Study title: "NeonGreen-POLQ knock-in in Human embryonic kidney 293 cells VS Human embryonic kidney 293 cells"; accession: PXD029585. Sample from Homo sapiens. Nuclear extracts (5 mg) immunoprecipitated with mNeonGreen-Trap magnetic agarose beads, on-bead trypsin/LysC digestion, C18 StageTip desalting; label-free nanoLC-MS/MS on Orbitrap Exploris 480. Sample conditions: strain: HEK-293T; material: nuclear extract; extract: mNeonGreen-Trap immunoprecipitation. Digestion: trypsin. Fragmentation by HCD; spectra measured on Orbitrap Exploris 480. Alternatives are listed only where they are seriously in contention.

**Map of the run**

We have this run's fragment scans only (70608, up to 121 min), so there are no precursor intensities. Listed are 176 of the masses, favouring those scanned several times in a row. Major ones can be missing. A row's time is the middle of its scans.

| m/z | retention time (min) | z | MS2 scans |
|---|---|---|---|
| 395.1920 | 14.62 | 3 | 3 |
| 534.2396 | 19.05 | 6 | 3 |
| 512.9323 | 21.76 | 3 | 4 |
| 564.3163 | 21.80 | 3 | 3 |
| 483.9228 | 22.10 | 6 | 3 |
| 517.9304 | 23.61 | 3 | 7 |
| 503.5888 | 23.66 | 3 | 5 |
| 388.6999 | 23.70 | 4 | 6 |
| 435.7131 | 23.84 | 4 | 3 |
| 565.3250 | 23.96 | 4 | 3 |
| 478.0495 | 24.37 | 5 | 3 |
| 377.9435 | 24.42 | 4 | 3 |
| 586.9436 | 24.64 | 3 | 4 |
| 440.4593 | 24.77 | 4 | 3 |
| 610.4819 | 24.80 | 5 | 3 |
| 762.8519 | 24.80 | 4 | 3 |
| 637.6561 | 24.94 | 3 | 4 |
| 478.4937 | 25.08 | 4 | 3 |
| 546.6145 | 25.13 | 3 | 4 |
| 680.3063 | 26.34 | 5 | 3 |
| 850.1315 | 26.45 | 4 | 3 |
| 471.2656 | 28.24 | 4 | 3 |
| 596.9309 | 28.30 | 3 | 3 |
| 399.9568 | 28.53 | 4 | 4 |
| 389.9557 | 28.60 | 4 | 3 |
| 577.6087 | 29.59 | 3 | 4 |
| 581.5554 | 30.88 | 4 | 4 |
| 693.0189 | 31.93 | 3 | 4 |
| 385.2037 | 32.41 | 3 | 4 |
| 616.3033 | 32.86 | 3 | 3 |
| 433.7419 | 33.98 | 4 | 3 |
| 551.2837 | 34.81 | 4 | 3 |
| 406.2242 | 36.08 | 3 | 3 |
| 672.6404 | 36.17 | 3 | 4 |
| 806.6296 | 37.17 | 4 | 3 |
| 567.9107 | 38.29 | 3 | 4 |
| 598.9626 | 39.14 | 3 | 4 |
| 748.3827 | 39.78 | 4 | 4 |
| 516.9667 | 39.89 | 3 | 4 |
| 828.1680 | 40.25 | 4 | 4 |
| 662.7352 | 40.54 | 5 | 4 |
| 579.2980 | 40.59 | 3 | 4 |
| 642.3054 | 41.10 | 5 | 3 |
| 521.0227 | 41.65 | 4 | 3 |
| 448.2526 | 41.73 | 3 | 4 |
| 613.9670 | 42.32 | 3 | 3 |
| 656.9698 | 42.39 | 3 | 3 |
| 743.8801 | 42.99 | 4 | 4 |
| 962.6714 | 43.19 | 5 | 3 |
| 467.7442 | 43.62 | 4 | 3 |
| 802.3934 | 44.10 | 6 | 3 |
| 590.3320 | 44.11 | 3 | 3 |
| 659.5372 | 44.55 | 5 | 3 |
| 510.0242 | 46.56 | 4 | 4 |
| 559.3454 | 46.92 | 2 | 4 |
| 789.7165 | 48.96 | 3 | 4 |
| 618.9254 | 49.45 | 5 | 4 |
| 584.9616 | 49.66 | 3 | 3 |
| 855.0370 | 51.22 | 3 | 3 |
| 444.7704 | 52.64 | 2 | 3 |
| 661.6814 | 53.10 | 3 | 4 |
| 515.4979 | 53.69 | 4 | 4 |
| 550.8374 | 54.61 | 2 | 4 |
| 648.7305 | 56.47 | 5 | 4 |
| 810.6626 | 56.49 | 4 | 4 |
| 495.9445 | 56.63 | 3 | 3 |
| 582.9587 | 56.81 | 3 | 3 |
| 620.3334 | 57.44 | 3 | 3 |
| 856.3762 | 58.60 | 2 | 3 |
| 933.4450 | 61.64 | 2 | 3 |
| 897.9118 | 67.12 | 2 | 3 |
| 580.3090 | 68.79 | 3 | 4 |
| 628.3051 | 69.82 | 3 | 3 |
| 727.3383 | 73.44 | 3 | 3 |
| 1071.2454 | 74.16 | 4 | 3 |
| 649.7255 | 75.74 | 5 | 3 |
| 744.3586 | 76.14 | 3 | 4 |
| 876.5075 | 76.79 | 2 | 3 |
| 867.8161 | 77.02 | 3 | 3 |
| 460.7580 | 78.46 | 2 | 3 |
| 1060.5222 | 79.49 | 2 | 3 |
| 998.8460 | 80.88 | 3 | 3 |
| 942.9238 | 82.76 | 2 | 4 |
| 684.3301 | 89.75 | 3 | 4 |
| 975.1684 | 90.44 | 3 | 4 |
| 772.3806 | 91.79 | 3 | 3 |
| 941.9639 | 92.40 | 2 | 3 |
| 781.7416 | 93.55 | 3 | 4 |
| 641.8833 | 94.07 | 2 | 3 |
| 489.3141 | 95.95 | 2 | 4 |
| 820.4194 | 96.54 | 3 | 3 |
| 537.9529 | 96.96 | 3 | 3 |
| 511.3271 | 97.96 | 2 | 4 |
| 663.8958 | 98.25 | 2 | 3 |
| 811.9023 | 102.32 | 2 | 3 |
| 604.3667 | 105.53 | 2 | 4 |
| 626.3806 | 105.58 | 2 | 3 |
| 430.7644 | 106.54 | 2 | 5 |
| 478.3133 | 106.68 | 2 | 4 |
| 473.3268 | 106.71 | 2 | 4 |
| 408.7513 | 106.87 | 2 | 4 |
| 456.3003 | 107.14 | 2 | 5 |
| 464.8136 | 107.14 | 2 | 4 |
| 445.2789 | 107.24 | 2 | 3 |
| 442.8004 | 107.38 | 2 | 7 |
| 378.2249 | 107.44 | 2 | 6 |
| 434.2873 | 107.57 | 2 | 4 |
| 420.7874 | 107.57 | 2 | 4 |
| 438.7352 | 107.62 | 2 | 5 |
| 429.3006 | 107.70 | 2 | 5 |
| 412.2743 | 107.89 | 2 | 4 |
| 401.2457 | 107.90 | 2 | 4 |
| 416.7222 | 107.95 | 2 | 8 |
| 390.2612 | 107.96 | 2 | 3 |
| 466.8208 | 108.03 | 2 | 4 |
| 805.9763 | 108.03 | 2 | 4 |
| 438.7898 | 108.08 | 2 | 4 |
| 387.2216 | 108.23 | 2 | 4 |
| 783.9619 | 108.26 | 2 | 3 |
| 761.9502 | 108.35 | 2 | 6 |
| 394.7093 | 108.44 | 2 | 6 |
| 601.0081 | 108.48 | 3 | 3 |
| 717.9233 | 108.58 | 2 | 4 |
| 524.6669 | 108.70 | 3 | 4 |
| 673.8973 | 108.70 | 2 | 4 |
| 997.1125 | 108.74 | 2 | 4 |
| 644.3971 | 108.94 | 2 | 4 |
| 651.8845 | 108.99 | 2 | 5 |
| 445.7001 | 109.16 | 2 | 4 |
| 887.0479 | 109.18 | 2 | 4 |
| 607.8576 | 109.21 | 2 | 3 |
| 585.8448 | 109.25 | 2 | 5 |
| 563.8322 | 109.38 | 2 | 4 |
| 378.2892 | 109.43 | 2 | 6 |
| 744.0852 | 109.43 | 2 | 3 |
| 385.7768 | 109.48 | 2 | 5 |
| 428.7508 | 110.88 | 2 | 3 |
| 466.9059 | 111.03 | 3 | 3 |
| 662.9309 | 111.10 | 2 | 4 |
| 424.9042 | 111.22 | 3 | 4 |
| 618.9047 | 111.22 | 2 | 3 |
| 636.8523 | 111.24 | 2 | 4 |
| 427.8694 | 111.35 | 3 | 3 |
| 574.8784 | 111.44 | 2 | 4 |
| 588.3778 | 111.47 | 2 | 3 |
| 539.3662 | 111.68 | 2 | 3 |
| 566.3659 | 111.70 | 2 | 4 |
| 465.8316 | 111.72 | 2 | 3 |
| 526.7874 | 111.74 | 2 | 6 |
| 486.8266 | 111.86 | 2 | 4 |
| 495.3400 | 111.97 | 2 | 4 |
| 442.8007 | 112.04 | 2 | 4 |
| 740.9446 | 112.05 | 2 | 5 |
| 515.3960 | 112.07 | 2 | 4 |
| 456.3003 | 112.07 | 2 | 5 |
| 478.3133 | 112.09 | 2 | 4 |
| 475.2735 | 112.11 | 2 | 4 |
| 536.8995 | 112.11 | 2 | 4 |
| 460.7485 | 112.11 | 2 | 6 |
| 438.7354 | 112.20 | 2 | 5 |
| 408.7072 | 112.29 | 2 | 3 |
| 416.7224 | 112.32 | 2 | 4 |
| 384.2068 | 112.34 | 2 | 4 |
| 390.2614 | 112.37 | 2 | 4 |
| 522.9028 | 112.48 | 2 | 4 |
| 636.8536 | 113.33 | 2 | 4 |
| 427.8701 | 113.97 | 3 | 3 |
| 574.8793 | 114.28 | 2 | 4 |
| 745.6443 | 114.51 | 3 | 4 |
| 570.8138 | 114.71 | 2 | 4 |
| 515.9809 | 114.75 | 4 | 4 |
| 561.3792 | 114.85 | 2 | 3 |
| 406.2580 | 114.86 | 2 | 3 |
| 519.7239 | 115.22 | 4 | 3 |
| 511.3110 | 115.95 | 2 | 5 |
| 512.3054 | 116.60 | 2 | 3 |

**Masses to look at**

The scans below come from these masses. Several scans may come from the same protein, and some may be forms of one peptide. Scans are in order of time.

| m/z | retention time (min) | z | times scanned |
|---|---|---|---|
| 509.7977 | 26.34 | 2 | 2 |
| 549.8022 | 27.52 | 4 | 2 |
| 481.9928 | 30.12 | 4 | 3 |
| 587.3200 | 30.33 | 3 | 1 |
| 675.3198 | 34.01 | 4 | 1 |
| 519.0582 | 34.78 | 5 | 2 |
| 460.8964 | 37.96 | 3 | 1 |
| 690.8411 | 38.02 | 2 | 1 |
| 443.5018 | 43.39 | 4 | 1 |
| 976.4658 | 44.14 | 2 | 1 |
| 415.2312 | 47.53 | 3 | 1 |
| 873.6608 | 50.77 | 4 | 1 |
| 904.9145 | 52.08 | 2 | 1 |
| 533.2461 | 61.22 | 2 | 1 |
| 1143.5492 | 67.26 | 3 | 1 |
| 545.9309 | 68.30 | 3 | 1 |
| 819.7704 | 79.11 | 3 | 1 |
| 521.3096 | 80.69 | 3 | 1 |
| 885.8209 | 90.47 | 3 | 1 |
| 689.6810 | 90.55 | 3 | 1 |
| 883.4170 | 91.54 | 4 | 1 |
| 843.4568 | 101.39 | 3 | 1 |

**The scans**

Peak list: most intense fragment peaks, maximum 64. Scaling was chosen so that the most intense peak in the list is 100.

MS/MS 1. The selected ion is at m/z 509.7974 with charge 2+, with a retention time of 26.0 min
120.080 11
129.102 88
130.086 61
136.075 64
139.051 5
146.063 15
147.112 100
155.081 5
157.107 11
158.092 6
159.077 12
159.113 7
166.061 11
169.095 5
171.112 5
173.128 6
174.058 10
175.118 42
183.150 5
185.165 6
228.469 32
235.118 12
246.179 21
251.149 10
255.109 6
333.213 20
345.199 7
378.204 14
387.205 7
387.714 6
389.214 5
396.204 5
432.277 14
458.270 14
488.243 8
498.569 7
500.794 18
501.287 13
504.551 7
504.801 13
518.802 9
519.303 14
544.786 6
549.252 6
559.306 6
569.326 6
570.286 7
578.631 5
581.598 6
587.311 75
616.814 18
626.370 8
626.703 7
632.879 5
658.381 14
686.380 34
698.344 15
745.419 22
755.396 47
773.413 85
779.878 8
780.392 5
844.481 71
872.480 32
Matched peaks:
y1 +K 147.11
y2 +V 246.18
y3 +S 333.21
y4 +V 432.28
b4 458.27
b5 +E 587.31
b6 +V 686.38
b7 +S 773.41
b7^2 387.21
b8 +V 872.48
y1-H2O 129.10
y1-NH3 130.09
y8-H2O 844.48
b5-NH3 570.29
b7-H2O 755.40
b7-H2O^2 378.20
a6 658.38
a7 745.42
parent-H2O^2 500.79
parent-NH3^2 501.29
Suggested sequence: RTSIEVSVK, probability 0.99

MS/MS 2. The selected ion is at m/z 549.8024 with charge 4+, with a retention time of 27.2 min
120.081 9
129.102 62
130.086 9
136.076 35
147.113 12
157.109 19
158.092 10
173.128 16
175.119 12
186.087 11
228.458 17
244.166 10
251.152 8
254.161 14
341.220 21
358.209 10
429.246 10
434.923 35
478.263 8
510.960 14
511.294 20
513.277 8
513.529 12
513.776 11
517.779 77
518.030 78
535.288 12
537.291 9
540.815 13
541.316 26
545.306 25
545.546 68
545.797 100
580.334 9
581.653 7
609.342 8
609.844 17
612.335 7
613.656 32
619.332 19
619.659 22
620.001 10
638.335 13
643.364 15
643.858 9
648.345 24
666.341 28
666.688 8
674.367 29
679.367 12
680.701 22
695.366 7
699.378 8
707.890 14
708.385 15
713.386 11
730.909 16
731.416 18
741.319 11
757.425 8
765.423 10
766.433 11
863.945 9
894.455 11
Matched peaks:
y1 +K 147.11
y2 +P 244.17
y3 +P 341.22
y12^3 434.92
y14^3 +VE 510.96
y17^3 +PWE 648.35
y18^3 +P 680.70
b2 +RP 254.16
b4 +PW 537.29
b5 +E 666.34
b7 +VE 894.46
b11^2 638.34
b16^3 619.33
y1-H2O 129.10
y1-NH3 130.09
y12-NH3^2 643.36
y13-NH3^2 707.89
y14-NH3^2 757.43
parent-H2O^4 545.31
parent-NH3^4 545.55
y14^3 isotope 511.29
parent-NH3^4 isotope 545.80
Suggested sequence: RPPWEVEGARPRPGRNPPK, probability 0.99

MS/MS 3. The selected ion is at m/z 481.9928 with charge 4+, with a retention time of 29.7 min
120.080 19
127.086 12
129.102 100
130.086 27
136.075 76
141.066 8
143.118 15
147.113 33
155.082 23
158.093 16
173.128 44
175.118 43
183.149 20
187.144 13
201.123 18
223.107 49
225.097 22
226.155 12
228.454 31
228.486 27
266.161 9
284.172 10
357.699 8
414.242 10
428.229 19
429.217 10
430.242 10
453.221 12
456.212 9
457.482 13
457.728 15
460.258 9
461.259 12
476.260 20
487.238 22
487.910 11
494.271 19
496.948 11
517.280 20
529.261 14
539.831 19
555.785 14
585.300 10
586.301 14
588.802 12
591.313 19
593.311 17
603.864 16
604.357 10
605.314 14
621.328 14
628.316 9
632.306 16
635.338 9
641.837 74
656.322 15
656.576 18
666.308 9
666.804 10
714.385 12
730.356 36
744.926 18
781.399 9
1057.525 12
Matched peaks:
y1 +K 147.11
y6 714.39
y6^2 357.70
y7^2 +L 414.24
y9 +DD 1057.53
y9^2 529.26
y10^2 +K 593.31
y11^2 +P 641.84
y11^3 428.23
y14^3 +GPI 517.28
y1-H2O 129.10
y1-NH3 130.09
y2-NH3 201.12
Suggested sequence: NNM[Oxidation]GPIPKDDLNERPAK, probability 0.90

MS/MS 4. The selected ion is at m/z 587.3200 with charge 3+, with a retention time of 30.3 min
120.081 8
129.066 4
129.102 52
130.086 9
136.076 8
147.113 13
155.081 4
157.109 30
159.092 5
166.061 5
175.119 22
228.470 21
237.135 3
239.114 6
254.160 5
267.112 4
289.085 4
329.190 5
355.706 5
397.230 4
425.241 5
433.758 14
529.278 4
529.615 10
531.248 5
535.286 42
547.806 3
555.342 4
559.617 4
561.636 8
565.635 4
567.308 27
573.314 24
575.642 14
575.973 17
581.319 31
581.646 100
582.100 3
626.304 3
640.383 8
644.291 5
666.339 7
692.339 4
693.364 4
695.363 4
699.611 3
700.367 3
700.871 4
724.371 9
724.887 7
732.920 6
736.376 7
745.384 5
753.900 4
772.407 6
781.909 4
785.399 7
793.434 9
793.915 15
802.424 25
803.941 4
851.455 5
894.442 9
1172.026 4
Against scan 2, the neutral mass is about 436.24 Da lighter. Shared peaks include scan 2's b2, b5 and b7. Moved by the same mass, divided by the ion's charge: scan 2's y18^3 to 535.29 (y14^3 here).
Matched peaks:
y1 +R 175.12
y3 +PG 329.19
y8^2 433.76
y10^2 +VE 547.81
y13^2 +PWE 753.90
y14^2 +P 802.42
y14^3 535.29
b2 +RP 254.16
b5 +PWE 666.34
b7 +VE 894.44
b14^2 793.43
y1-H2O 157.11
y8-NH3^2 425.24
y13-NH3^2 745.38
y14-NH3^2 793.92
b2-NH3 237.14
parent-H2O^3 581.32
parent-NH3^3 581.65
W immonium 159.09
Suggested sequence: RPPWEVEGARPRPGR, probability 0.90

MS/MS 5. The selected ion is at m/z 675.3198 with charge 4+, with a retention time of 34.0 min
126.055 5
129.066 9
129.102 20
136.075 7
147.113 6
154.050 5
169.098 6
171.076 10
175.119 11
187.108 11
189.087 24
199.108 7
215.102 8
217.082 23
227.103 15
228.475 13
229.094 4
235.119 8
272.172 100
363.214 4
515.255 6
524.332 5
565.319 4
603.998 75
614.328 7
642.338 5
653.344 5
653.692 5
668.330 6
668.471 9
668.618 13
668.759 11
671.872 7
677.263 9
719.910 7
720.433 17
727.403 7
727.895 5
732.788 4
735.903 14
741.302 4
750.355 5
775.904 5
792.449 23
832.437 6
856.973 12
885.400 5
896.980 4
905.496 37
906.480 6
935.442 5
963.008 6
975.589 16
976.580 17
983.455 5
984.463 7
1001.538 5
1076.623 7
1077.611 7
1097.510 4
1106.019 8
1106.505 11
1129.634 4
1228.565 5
Matched peaks:
y1 +R 175.12
y2 +P 272.17
y5 +GAD 515.26
y6 +V 614.33
b2 +SE 217.08
a2 189.09
Suggested sequence: SESGTDLREHSPSESEKEVVGADPR, probability 0.60

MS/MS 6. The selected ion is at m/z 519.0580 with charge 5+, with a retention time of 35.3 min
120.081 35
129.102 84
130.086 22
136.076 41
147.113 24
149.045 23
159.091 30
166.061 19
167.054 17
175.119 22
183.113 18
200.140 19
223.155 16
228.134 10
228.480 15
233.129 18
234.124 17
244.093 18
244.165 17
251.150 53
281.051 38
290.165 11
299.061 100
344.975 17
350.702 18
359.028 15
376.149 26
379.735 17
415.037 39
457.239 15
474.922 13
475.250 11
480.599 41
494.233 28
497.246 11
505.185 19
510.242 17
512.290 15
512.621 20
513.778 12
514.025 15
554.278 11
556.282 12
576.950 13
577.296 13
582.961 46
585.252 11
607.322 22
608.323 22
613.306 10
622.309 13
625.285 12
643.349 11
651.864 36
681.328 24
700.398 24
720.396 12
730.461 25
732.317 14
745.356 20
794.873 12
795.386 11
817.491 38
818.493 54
Matched peaks:
y1 +K 147.11
y2 +P 244.17
y7 700.40
y7^2 350.70
y13^3 497.25
y16^3 +SAV 582.96
b2 +QV 228.13
b6 732.32
y1-H2O 129.10
y1-NH3 130.09
a2 200.14
Y immonium 136.08
Suggested sequence: QVPYDEISAVHQHSYHPSGSKPK, probability 0.90
Probably mixed in: LHNELQSGSLRLGK (3+, m/z 517.96): b2 251.15, b4 494.23, b5 607.32, y7 730.46, y8 817.49

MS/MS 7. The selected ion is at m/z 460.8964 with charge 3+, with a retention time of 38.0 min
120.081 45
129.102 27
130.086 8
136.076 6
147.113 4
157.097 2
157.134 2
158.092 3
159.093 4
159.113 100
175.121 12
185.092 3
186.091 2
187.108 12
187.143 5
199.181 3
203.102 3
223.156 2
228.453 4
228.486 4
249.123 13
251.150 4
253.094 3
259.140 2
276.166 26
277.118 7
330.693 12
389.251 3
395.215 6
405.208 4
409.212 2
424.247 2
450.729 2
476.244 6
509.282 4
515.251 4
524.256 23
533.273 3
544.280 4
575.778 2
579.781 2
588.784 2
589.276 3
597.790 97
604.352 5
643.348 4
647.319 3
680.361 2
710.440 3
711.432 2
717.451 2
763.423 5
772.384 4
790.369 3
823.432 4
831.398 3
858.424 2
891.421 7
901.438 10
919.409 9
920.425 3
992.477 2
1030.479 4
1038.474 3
Matched peaks:
y1 +R 175.12
y2 +T 276.17
y3 +E 405.21
y5^2 +VR 330.69
y6^2 +E 395.22
y8^2 +EE 524.26
y9^2 +F 597.79
y10^2 +V 647.32
b2 +SV 187.11
y1-NH3 158.09
y2-NH3 259.14
y4-NH3 544.28
y5-NH3 643.35
y7-NH3 901.44
y7-H2O^2 450.73
y8-NH3 1030.48
y8-H2O^2 515.25
y9-H2O^2 588.78
y9-NH3^2 589.28
a2 159.11
internal FE-CO 249.12
internal FE 277.12
F immonium 120.08
Suggested sequence: SVFEEEVRETR, probability 0.99

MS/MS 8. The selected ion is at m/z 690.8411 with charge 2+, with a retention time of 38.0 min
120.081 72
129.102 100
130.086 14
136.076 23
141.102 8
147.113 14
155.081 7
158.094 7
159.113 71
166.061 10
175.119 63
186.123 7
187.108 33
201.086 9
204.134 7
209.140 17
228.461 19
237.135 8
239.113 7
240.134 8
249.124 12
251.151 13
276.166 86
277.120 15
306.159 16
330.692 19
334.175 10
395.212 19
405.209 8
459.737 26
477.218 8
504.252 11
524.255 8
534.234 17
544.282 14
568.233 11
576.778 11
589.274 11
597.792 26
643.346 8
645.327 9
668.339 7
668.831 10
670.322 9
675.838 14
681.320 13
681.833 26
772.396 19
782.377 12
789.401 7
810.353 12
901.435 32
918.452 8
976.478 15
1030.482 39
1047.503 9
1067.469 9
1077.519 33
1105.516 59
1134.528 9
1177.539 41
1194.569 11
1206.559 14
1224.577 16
Same neutral mass as scan 7, at another charge and at about the same time. Shared peaks include scan 7's b2, y1, y2, y3, y5^2, y6^2, y8^2 and y9^2.
Matched peaks:
y1 +R 175.12
y2 +T 276.17
y3 +E 405.21
y5^2 +VR 330.69
y6^2 +E 395.21
y7 +E 918.45
y7^2 459.74
y8 +E 1047.50
y8^2 524.26
y9 +F 1194.57
y9^2 597.79
b2 +SV 187.11
b3 +F 334.18
b8 976.48
b9 +E 1105.52
b10 +T 1206.56
y1-NH3 158.09
y4-NH3 544.28
y5-NH3 643.35
y6-NH3 772.40
y7-NH3 901.44
y8-NH3 1030.48
y9-NH3 1177.54
y9-NH3^2 589.27
a2 159.11
a9 1077.52
parent-H2O^2 681.83
internal FE-CO 249.12
internal FE 277.12
F immonium 120.08
Suggested sequence: SVFEEEVRETR, probability 0.99

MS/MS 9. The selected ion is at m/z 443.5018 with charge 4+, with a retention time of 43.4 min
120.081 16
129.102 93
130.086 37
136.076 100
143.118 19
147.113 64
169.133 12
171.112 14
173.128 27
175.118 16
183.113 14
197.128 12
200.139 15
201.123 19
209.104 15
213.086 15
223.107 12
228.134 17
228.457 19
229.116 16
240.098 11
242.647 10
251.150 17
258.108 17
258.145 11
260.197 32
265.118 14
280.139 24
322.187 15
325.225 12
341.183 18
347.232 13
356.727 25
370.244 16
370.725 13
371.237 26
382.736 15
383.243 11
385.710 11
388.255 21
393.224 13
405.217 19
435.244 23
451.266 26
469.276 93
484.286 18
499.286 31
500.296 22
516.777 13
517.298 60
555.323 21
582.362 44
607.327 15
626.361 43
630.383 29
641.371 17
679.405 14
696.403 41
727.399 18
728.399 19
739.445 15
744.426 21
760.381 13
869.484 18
Matched peaks:
y1 +K 147.11
y3 +LS 347.23
y4 +H 484.29
y4^2 242.65
y5 +A 555.32
y6 +A 626.36
y7 +L 739.45
b6 641.37
b7^2 +V 370.73
b8 +E 869.48
b8^2 435.24
b9^2 +Y 516.78
y1-H2O 129.10
y1-NH3 130.09
internal AAH 280.14
internal AHL 322.19
internal LAAH 393.22
Y immonium 136.08
Suggested sequence: RKPSTAVEYLAAHLSK, probability 0.98
Probably mixed in: KPVGSLNIEQLK (3+, m/z 442.60): y2 260.20, b3 325.23, y3 388.26, b5 469.28, y4 517.30, b6 582.36, y5 630.38, b7 696.40, y6 744.43

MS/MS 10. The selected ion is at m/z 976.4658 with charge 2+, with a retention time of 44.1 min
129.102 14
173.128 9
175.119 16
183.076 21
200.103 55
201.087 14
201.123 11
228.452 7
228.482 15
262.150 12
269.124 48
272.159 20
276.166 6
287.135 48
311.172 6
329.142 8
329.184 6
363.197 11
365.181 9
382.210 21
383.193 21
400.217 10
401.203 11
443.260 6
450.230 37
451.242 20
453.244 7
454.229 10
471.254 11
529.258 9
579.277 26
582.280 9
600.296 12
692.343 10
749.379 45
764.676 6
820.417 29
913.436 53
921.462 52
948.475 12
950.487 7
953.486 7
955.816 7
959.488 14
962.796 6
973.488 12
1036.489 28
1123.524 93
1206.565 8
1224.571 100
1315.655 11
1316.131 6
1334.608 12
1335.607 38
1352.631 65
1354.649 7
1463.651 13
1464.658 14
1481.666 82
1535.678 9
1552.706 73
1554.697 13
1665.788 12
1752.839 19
Matched peaks:
y1 +R 175.12
y2 +T 276.17
y3 +S 363.20
y4 +S 450.23
y5 +E 579.28
y7 +GL 749.38
y8 +A 820.42
y9 +T 921.46
y10 +D 1036.49
y11 +S 1123.52
y12 +T 1224.57
y13 +Q 1352.63
y14 +E 1481.67
y15 +A 1552.71
y16 +L 1665.79
y17 +S 1752.84
b2 +AQ 200.10
b3 +S 287.14
b4 +L 400.22
b5 +A 471.25
b6 +E 600.30
y12-H2O 1206.57
y13-H2O 1334.61
y13-NH3 1335.61
y14-H2O 1463.65
y14-NH3 1464.66
y15-NH3 1535.68
b2-NH3 183.08
b3-H2O 269.12
b4-H2O 382.21
b4-NH3 383.19
b5-H2O 453.24
b5-NH3 454.23
b6-H2O 582.28
a5 443.26
internal SL-CO 173.13
internal AE 201.09
internal SL 201.12
internal SLA 272.16
internal QSL-H2O 311.17
internal QSL 329.18
internal SLAE 401.20
Suggested sequence: AQSLAEQTSDTAGLESSTR, probability 0.99

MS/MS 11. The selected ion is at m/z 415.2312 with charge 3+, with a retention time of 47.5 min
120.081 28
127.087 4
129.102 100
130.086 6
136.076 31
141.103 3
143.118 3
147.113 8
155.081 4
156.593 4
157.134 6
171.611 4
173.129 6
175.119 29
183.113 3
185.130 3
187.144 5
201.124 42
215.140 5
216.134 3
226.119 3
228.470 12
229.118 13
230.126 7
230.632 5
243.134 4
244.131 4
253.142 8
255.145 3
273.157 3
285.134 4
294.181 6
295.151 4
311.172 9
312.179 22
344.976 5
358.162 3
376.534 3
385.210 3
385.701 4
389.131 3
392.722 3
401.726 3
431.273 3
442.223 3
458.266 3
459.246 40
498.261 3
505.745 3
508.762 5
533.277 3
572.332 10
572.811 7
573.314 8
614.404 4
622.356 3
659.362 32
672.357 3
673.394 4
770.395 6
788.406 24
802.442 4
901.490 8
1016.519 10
Matched peaks:
y1 +R 175.12
y2 +H 312.18
y2^2 156.59
y3 +F 459.25
y3^2 230.13
y4 +L 572.33
y5 +S 659.36
y6 +E 788.41
y7 +L 901.49
y8 +D 1016.52
y8^2 508.76
y9^2 +K 572.81
b6 672.36
y2-NH3 295.15
y3-NH3 442.22
y6-H2O 770.40
y6-H2O^2 385.70
internal DLE 358.16
F immonium 120.08
y9^2 isotope 573.31
Suggested sequence: VKDLESLFHR, probability 0.99

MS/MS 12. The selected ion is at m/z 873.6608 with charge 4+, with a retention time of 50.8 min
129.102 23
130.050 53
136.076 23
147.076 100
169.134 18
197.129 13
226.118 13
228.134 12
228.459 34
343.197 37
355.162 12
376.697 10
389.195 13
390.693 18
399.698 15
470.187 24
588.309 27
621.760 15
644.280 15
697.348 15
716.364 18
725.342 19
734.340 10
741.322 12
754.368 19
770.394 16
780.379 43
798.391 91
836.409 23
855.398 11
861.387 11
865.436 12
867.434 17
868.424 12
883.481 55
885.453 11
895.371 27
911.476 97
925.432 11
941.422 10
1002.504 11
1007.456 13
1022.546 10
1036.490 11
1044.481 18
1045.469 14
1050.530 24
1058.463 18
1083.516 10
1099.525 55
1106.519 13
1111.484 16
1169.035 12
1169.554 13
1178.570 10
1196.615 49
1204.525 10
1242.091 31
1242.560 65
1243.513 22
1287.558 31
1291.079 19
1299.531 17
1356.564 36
Matched peaks:
y1 +Q 147.08
y3 +PV 343.20
y9 1002.50
y11 +PP 1196.62
y17^2 925.43
y23^2 1242.56
y24^2 +P 1291.08
b3 +RMT 389.20
b7 697.35
b8 +T 798.39
b8^2 399.70
b9 +L 911.48
y1-NH3 130.05
y2-H2O 228.13
y24-H3PO4^2 1242.09
b8-H2O 780.38
b8-H2O^2 390.69
b22-H3PO4^2 1099.53
a8 770.39
a9 883.48
internal PV-CO 169.13
internal PV 197.13
internal PGA 226.12
internal PGAE 355.16
internal PGAED 470.19
Y immonium 136.08
Suggested sequence: RMTPPGGTLPGAEDVYGGSRDT[Phospho]PPHHGVQTPVQ, probability 0.55 or RMTPPGGTLPGAEDVYGGS[Phospho]RDTPPHHGVQTPVQ, probability 0.25 or RMTPPGGTLPGAEDVY[Phospho]GGSRDTPPHHGVQTPVQ, probability 0.05

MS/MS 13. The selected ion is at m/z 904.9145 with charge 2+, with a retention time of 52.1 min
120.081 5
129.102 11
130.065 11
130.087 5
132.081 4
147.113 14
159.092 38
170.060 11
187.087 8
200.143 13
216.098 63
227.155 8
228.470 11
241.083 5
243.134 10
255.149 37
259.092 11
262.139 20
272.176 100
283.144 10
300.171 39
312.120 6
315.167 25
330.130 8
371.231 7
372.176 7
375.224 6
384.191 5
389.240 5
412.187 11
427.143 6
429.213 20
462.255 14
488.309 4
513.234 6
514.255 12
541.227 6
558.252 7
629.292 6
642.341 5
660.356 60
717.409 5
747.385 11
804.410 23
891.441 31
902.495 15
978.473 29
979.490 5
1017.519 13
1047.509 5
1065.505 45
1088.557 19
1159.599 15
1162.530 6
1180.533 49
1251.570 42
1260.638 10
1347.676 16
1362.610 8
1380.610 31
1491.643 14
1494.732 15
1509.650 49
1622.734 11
Matched peaks:
y1 +K 147.11
y2 +D 262.14
y3 +I 375.22
y4 +S 462.26
y6 +PT 660.36
y7 +S 747.39
y8 +G 804.41
y9 +S 891.44
y10 +S 978.47
y11 +S 1065.51
y12 +D 1180.53
y13 +A 1251.57
y14 +E 1380.61
y15 +E 1509.65
y16 +L 1622.73
b2 +WL 300.17
b3 +E 429.21
b4 +E 558.25
b5 +A 629.29
y1-H2O 129.10
y1-NH3 130.09
y6-H2O 642.34
y12-H2O 1162.53
y14-H2O 1362.61
y15-H2O 1491.64
a2 272.18
internal EE-H2O 241.08
internal LE 243.13
internal EE 259.09
internal EEA-H2O 312.12
internal EEA 330.13
internal LEE 372.18
W immonium 159.09
Suggested sequence: WLEEADSSSGSPTSIDK, probability 0.99
Probably mixed in: SQVFSTAADGQTQVEIK (2+, m/z 904.96): b2 216.10, b3 315.17, y3 389.24, y4 488.31, y6 717.41, y8 902.50, y9 1017.52, y10 1088.56, y11 1159.60, y12 1260.64, y13 1347.68

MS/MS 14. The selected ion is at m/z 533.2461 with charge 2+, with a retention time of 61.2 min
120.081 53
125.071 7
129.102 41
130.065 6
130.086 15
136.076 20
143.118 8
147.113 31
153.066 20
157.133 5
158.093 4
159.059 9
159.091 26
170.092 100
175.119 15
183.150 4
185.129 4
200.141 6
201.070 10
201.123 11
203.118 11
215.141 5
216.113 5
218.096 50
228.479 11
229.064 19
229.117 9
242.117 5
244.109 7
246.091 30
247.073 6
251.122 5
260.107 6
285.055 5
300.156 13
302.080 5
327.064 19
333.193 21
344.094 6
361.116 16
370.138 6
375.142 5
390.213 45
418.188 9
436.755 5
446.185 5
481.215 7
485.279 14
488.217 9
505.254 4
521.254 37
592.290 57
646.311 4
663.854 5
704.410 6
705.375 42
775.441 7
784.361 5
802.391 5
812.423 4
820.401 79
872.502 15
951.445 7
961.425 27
Matched peaks:
y1 +K 147.11
y2 +W 333.19
y3 +G 390.21
y4 +M 521.25
y5 +A 592.29
y6 +I 705.38
y7 +D 820.40
y8 +M 951.45
b2 +NM 246.09
b3 +D 361.12
y1-H2O 129.10
y1-NH3 130.09
y7-H2O 802.39
b2-NH3 229.06
b3-NH3 344.09
a2 218.10
internal IA-CO 157.13
internal IA 185.13
internal DI-CO 201.12
internal GW-CO 216.11
internal DI 229.12
internal GW 244.11
internal MD 247.07
internal AMG 260.11
internal DIA 300.16
internal AMGW 446.19
W immonium 159.09
Suggested sequence: NMDIAMGWK, probability 0.99

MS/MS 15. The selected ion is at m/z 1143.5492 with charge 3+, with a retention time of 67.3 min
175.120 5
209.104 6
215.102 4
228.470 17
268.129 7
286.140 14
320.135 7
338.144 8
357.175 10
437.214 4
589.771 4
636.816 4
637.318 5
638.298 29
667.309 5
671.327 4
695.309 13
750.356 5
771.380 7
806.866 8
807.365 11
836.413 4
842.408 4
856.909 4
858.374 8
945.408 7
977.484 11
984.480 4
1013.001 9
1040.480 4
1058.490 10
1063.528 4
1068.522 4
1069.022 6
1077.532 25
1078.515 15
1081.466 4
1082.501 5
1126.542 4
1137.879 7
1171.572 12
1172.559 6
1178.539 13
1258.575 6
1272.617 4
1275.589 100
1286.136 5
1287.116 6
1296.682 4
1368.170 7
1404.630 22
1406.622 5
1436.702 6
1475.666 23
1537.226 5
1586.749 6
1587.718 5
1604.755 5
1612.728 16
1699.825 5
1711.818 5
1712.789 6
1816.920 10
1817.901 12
Matched peaks:
y1 +R 175.12
y8 836.41
y12 1178.54
y12^2 589.77
y13 +P 1275.59
y13^2 638.30
y14 +E 1404.63
y15 +A 1475.67
y16 +H 1612.73
y16^2 806.87
y17 +V 1711.82
y26^2 1286.14
b2 +[Acetyl]-AT 215.10
b3 +A 286.14
b4 +A 357.18
b7 +SNH 695.31
b8 +Y 858.37
b9 +S 945.41
b10 +L 1058.49
b11 +L 1171.57
b12 +T 1272.62
b12^2 636.82
b16 1604.76
b18 +IV 1816.92
b19^2 +H 977.48
b20^2 +A 1013.00
b21^2 +E 1077.53
y13-NH3 1258.58
b3-H2O 268.13
b10-H2O 1040.48
b13-H2O^2 671.33
b15-H2O^2 750.36
b16-H2O 1586.75
b16-NH3 1587.72
b17-H2O 1699.83
b21-H2O^2 1068.52
b21-NH3^2 1069.02
b32-H2O^2 1537.23
parent-NH3^3 1137.88
internal HA 209.10
internal HAE-H2O 320.14
internal HAE 338.14
internal VHAE 437.21
b12^2 isotope 637.32
y16^2 isotope 807.37
Suggested sequence: [Acetyl]-ATAASNHYSLLTSSASIVHAEPPGGMQQGAGGYR, probability 0.99

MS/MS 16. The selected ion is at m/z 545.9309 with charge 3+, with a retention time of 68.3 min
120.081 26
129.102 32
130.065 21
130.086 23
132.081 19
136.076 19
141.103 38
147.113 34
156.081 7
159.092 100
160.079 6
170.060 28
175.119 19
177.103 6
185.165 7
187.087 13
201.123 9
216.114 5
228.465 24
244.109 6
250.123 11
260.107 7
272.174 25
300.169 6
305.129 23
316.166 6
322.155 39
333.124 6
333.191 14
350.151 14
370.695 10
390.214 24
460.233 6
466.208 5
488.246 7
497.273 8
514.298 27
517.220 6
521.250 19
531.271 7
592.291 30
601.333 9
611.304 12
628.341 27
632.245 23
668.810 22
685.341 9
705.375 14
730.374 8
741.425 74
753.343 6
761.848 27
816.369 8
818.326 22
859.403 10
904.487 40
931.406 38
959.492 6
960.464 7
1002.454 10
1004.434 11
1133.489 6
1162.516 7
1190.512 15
Compared with scan 14, the neutral mass is about 570.29 Da heavier. Shared peaks include scan 14's y1, y2, y3, y4, y5 and y6. Moved by the same mass: that scan's b3 to 931.41 (b7 here).
Matched peaks:
y1 +K 147.11
y2 +W 333.19
y3 +G 390.21
y4 +M 521.25
y5 +A 592.29
y6 +I 705.38
y10^2 611.30
y11^2 +D 668.81
y12^2 +W 761.85
b2 +LW 300.17
b5 +DRN 685.34
b7 +MD 931.41
b7^2 466.21
y1-H2O 129.10
y1-NH3 130.09
y2-NH3 316.17
y12-NH3^2 753.34
a2 272.17
internal AMG 260.11
internal DRNM 517.22
W immonium 159.09
Suggested sequence: LWDRNMDIAMGWK, probability 0.99

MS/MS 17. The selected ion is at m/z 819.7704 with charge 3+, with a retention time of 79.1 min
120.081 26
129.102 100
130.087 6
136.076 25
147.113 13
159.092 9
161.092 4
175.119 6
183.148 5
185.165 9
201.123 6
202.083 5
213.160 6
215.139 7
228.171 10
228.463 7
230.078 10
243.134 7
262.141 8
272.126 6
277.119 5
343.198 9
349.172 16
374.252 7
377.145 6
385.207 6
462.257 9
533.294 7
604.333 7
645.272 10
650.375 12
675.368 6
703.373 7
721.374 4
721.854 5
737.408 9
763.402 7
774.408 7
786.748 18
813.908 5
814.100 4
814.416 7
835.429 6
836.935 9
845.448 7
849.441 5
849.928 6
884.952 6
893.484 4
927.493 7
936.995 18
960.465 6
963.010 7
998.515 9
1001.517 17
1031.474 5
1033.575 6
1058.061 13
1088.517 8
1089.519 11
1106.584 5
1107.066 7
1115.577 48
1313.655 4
Relative to scan 11, the neutral mass is about 1213.62 Da heavier. Shifted by that mass, divided by the ion's charge: that scan's y2^2 to 763.40 (y14^2 here), y3^2 to 836.94 (y15^2 here), y8^2 to 1115.58 (y20^2 here).
Matched peaks:
y1 +K 147.11
y2 +D 262.14
y3 +S 349.17
y4 +L 462.26
y5 +A 533.29
y6 +A 604.33
y7 +A 675.37
y14^2 763.40
y15^2 +F 836.94
y16^2 +L 893.48
y17^2 +S 937.00
y18^2 +E 1001.52
y19^2 +L 1058.06
y20^2 +D 1115.58
y21^3 +K 786.75
b2 +VK 228.17
b3 +D 343.20
b12^2 721.37
b14^2 +VE 835.43
b16^2 +LA 927.49
b17^2 +A 963.01
y1-H2O 129.10
y1-NH3 130.09
y20-NH3^2 1107.07
parent-NH3^3 814.10
internal SL 201.12
internal LE-CO 215.14
internal LE 243.13
internal ELAA 385.21
F immonium 120.08
Suggested sequence: VKDLESLFHRSEVELAAALSDK, probability 0.99

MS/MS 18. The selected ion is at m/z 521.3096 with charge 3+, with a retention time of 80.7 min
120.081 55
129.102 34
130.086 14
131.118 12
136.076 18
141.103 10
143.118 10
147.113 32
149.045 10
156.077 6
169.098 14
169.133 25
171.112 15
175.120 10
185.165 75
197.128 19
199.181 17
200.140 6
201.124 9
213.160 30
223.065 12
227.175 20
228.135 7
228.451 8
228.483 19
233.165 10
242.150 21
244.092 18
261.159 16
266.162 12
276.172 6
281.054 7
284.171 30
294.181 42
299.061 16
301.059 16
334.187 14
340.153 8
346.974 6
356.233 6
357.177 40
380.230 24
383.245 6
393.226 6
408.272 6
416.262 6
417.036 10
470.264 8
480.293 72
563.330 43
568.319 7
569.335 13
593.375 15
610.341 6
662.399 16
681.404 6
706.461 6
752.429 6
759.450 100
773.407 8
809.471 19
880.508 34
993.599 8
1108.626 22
Matched peaks:
y1 +K 147.11
y2 +H 284.17
y3 +V 383.25
y4 +P 480.29
y5 +L 593.38
y6 +L 706.46
y7 +C 809.47
y8 +A 880.51
y9 +I 993.60
y10 +D 1108.63
b2 +VI 213.16
b5 +IQD 569.34
y1-H2O 129.10
y1-NH3 130.09
y2-H2O 266.16
y11-NH3^2 610.34
a2 185.17
internal PVH 334.19
internal IQD 357.18
internal IIQD 470.26
Suggested sequence: VIIQDIACLLPVHK, probability 0.99

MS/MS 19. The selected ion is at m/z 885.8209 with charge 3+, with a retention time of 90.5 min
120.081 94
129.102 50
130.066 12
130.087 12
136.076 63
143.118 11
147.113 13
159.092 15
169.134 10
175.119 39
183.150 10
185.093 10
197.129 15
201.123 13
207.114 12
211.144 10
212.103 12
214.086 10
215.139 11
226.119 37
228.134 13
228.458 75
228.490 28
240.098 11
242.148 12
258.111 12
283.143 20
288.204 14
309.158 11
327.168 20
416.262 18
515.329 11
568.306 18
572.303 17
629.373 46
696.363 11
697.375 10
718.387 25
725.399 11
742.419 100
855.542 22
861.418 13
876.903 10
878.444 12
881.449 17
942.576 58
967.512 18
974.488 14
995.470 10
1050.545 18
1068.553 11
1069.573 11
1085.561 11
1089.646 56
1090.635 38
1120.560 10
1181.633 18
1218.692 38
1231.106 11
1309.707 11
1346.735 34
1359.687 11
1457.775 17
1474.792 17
Matched peaks:
y1 +R 175.12
y2 +I 288.20
y3 +Q 416.26
y4 +V 515.33
y5 +N 629.37
y7 +LI 855.54
y8 +S 942.58
y9 +F 1089.65
y10 +E 1218.69
y11 +Q 1346.74
y12 +Q 1474.79
b5 572.30
b7 +GL 742.42
b9 +PQ 967.51
b10 +T 1068.55
b11 +L 1181.63
b12 +Q 1309.71
y12-NH3 1457.78
b10-H2O 1050.55
internal LP-CO 183.15
internal TL-H2O 197.13
internal SL 201.12
internal LP 211.14
internal TL 215.14
internal PQ 226.12
internal IN 228.13
internal QE-H2O 240.10
internal QL 242.15
internal QE 258.11
internal PQT-H2O 309.16
internal PQT 327.17
internal PQTLQ 568.31
internal PQTLQQ 696.36
F immonium 120.08
Suggested sequence: KSDQLGLPQTLQQEFSLINVQIR, probability 0.99

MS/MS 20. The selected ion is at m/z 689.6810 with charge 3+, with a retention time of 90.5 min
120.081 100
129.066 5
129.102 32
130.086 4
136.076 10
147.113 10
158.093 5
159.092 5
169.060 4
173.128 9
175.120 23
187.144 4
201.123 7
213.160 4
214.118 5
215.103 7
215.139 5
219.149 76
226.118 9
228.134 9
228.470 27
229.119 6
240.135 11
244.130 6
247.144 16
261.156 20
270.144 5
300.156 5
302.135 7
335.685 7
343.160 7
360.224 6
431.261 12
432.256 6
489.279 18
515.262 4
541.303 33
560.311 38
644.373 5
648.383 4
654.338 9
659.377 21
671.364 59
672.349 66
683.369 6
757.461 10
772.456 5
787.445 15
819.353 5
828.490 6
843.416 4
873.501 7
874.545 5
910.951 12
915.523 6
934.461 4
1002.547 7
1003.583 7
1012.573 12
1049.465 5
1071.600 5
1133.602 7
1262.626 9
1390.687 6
Matched peaks:
y1 +K 147.11
y2 +N 261.16
y3 +V 360.22
y4 +A 431.26
y6 +VE 659.38
y7 +L 772.46
y8 +T 873.50
y9 +E 1002.55
y11 +EM 1262.63
y16^2 910.95
b2 +FV 247.14
y1-H2O 129.10
y1-NH3 130.09
y2-NH3 244.13
a2 219.15
internal TL-CO 187.14
internal VE-CO 201.12
internal LV 213.16
internal VN 214.12
internal DV 215.10
internal TL 215.14
internal VE 229.12
internal VEA 300.16
internal VSD 302.14
F immonium 120.08
Suggested sequence: FVSDVEKEMETLVEAVNK, probability 0.99

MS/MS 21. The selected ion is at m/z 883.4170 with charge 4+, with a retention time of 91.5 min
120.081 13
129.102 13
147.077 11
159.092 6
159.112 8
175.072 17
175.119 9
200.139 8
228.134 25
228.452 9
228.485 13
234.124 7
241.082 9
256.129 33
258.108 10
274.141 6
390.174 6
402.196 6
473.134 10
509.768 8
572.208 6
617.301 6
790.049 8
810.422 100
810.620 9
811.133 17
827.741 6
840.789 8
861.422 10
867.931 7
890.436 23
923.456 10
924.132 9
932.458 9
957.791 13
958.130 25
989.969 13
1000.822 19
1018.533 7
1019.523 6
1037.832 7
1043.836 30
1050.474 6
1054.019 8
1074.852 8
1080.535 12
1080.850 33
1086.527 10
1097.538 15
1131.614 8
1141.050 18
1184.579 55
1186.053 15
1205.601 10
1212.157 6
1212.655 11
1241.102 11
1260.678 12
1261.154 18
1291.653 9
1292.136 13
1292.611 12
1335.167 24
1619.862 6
Matched peaks:
y1 +R 175.12
y13 1619.86
y13^2 810.42
y14^2 +D 867.93
y15^2 +E 932.46
y16^2 +D 989.97
y17^2 +K 1054.02
y18^2 +S 1097.54
y19^2 +S 1141.05
y20^2 +S 1184.58
y20^3 790.05
y21^2 +I 1241.10
y21^3 827.74
y22^2 +T 1291.65
y22^3 861.42
y23^2 +S 1335.17
y23^3 890.44
y24^3 +V 923.46
y25^3 +C 957.79
y26^3 +E 1000.82
y27^3 +E 1043.84
y28^3 +Q 1086.53
b2 +SS 175.07
b3 +V 274.14
b4 +Q 402.20
b3-H2O 256.13
a2 147.08
internal VQ-CO 200.14
internal VQ 228.13
internal QE 258.11
F immonium 120.08
W immonium 159.09
y25^3 isotope 958.13
Suggested sequence: SSVQEECVSTISSSKDEDPLAATREFIEMWR, probability 0.99

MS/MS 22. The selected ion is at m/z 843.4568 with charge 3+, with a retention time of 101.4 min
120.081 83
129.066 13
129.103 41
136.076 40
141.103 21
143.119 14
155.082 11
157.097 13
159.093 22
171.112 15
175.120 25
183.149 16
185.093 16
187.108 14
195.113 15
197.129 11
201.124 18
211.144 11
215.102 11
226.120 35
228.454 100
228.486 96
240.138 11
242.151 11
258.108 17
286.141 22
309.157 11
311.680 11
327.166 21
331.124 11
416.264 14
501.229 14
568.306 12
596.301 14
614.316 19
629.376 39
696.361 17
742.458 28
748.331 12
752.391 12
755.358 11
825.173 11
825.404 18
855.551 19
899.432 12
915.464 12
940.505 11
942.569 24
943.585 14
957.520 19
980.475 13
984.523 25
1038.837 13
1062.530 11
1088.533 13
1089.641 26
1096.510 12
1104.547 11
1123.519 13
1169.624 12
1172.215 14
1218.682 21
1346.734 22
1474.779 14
Matched peaks:
y1 +R 175.12
y3 +QI 416.26
y5 +NV 629.38
y6 +I 742.46
y7 +L 855.55
y8 +S 942.57
y9 +F 1089.64
y10 +E 1218.68
y11 +Q 1346.73
y12 +Q 1474.78
y16^2 957.52
b3 +SDQ 331.12
b5 +LG 501.23
b6 +L 614.32
b6-H2O 596.30
internal PQT-H2O 309.16
internal PQT 327.17
internal PQTLQ 568.31
F immonium 120.08
Suggested sequence: SDQLGLPQTLQQEFSLINVQIR selected as M+1, probability 0.99

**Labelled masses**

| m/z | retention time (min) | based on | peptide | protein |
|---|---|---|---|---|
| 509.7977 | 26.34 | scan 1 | RTSIEVSVK | POU3F2 (or a close relative) |
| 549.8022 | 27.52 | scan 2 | RPPWEVEGARPRPGRNPPK | NFX1 |
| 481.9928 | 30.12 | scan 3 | NNM[Oxidation]GPIPKDDLNERPAK | NFX1 |
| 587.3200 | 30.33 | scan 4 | RPPWEVEGARPRPGR | NFX1 |
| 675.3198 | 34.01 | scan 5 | SESGTDLREHSPSESEKEVVGADPR (uncertain) | NFX1, if the peptide is right |
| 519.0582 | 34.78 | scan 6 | QVPYDEISAVHQHSYHPSGSKPK | NFX1 |
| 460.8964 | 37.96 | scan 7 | SVFEEEVRETR | LMNB2 |
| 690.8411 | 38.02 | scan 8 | SVFEEEVRETR | LMNB2 |
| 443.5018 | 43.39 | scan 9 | RKPSTAVEYLAAHLSK | WDR59 |
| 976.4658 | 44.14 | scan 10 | AQSLAEQTSDTAGLESSTR | NFX1 |
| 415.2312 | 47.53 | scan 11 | VKDLESLFHR | LMNB2 |
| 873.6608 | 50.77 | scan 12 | RMTPPGGTLPGAEDVYGGSRDT[Phospho]PPHHGVQTPVQ (site uncertain) | POU3F2 |
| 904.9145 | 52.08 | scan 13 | WLEEADSSSGSPTSIDK | POU3F2 |
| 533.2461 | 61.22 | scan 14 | NMDIAMGWK | TRMT10C |
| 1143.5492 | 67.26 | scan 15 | [Acetyl]-ATAASNHYSLLTSSASIVHAEPPGGMQQGAGGYR | POU3F2 |
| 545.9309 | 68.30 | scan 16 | LWDRNMDIAMGWK | TRMT10C |
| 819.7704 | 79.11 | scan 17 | VKDLESLFHRSEVELAAALSDK | LMNB2 |
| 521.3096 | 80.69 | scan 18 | VIIQDIACLLPVHK | WDR59 |
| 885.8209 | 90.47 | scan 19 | KSDQLGLPQTLQQEFSLINVQIR | WDR59 |
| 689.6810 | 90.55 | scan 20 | FVSDVEKEMETLVEAVNK | NFX1 |
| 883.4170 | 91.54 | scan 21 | SSVQEECVSTISSSKDEDPLAATREFIEMWR | TRMT10C |
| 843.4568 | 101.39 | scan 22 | SDQLGLPQTLQQEFSLINVQIR selected as M+1 | WDR59 |

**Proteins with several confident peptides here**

- Scans 1, 12, 13 and 15: 4 peptides of POU domain, class 3, transcription factor 2 (POU3F2, P20265). These scans cover residues 2-35, 331-347, 358-366 and 411-443 of its 443 residues. 1 of the peptides could also come from a close relative.
- Scans 2, 3, 4, 6, 10 and 20: 6 peptides of Transcriptional repressor NF-X1 (NFX1, Q12986). These scans cover residues 59-81, 121-139, 245-263, 276-292 and 996-1013 of its 1120 residues. Scan 5 may belong here too.
- Scans 7, 8, 11 and 17: 3 peptides of Lamin-B2 (LMNB2, Q03252). These scans cover residues 149-170 and 224-234 of its 620 residues.
- Scans 9, 18, 19 and 22: 4 peptides of GATOR2 complex protein WDR59 (WDR59, Q6PJI9). These scans cover residues 178-193, 381-403 and 647-660 of its 974 residues.
- Scans 14, 16 and 21: 3 peptides of tRNA methyltransferase 10 homolog C (TRMT10C, Q7L0Y3). These scans cover residues 72-102 and 182-194 of its 403 residues.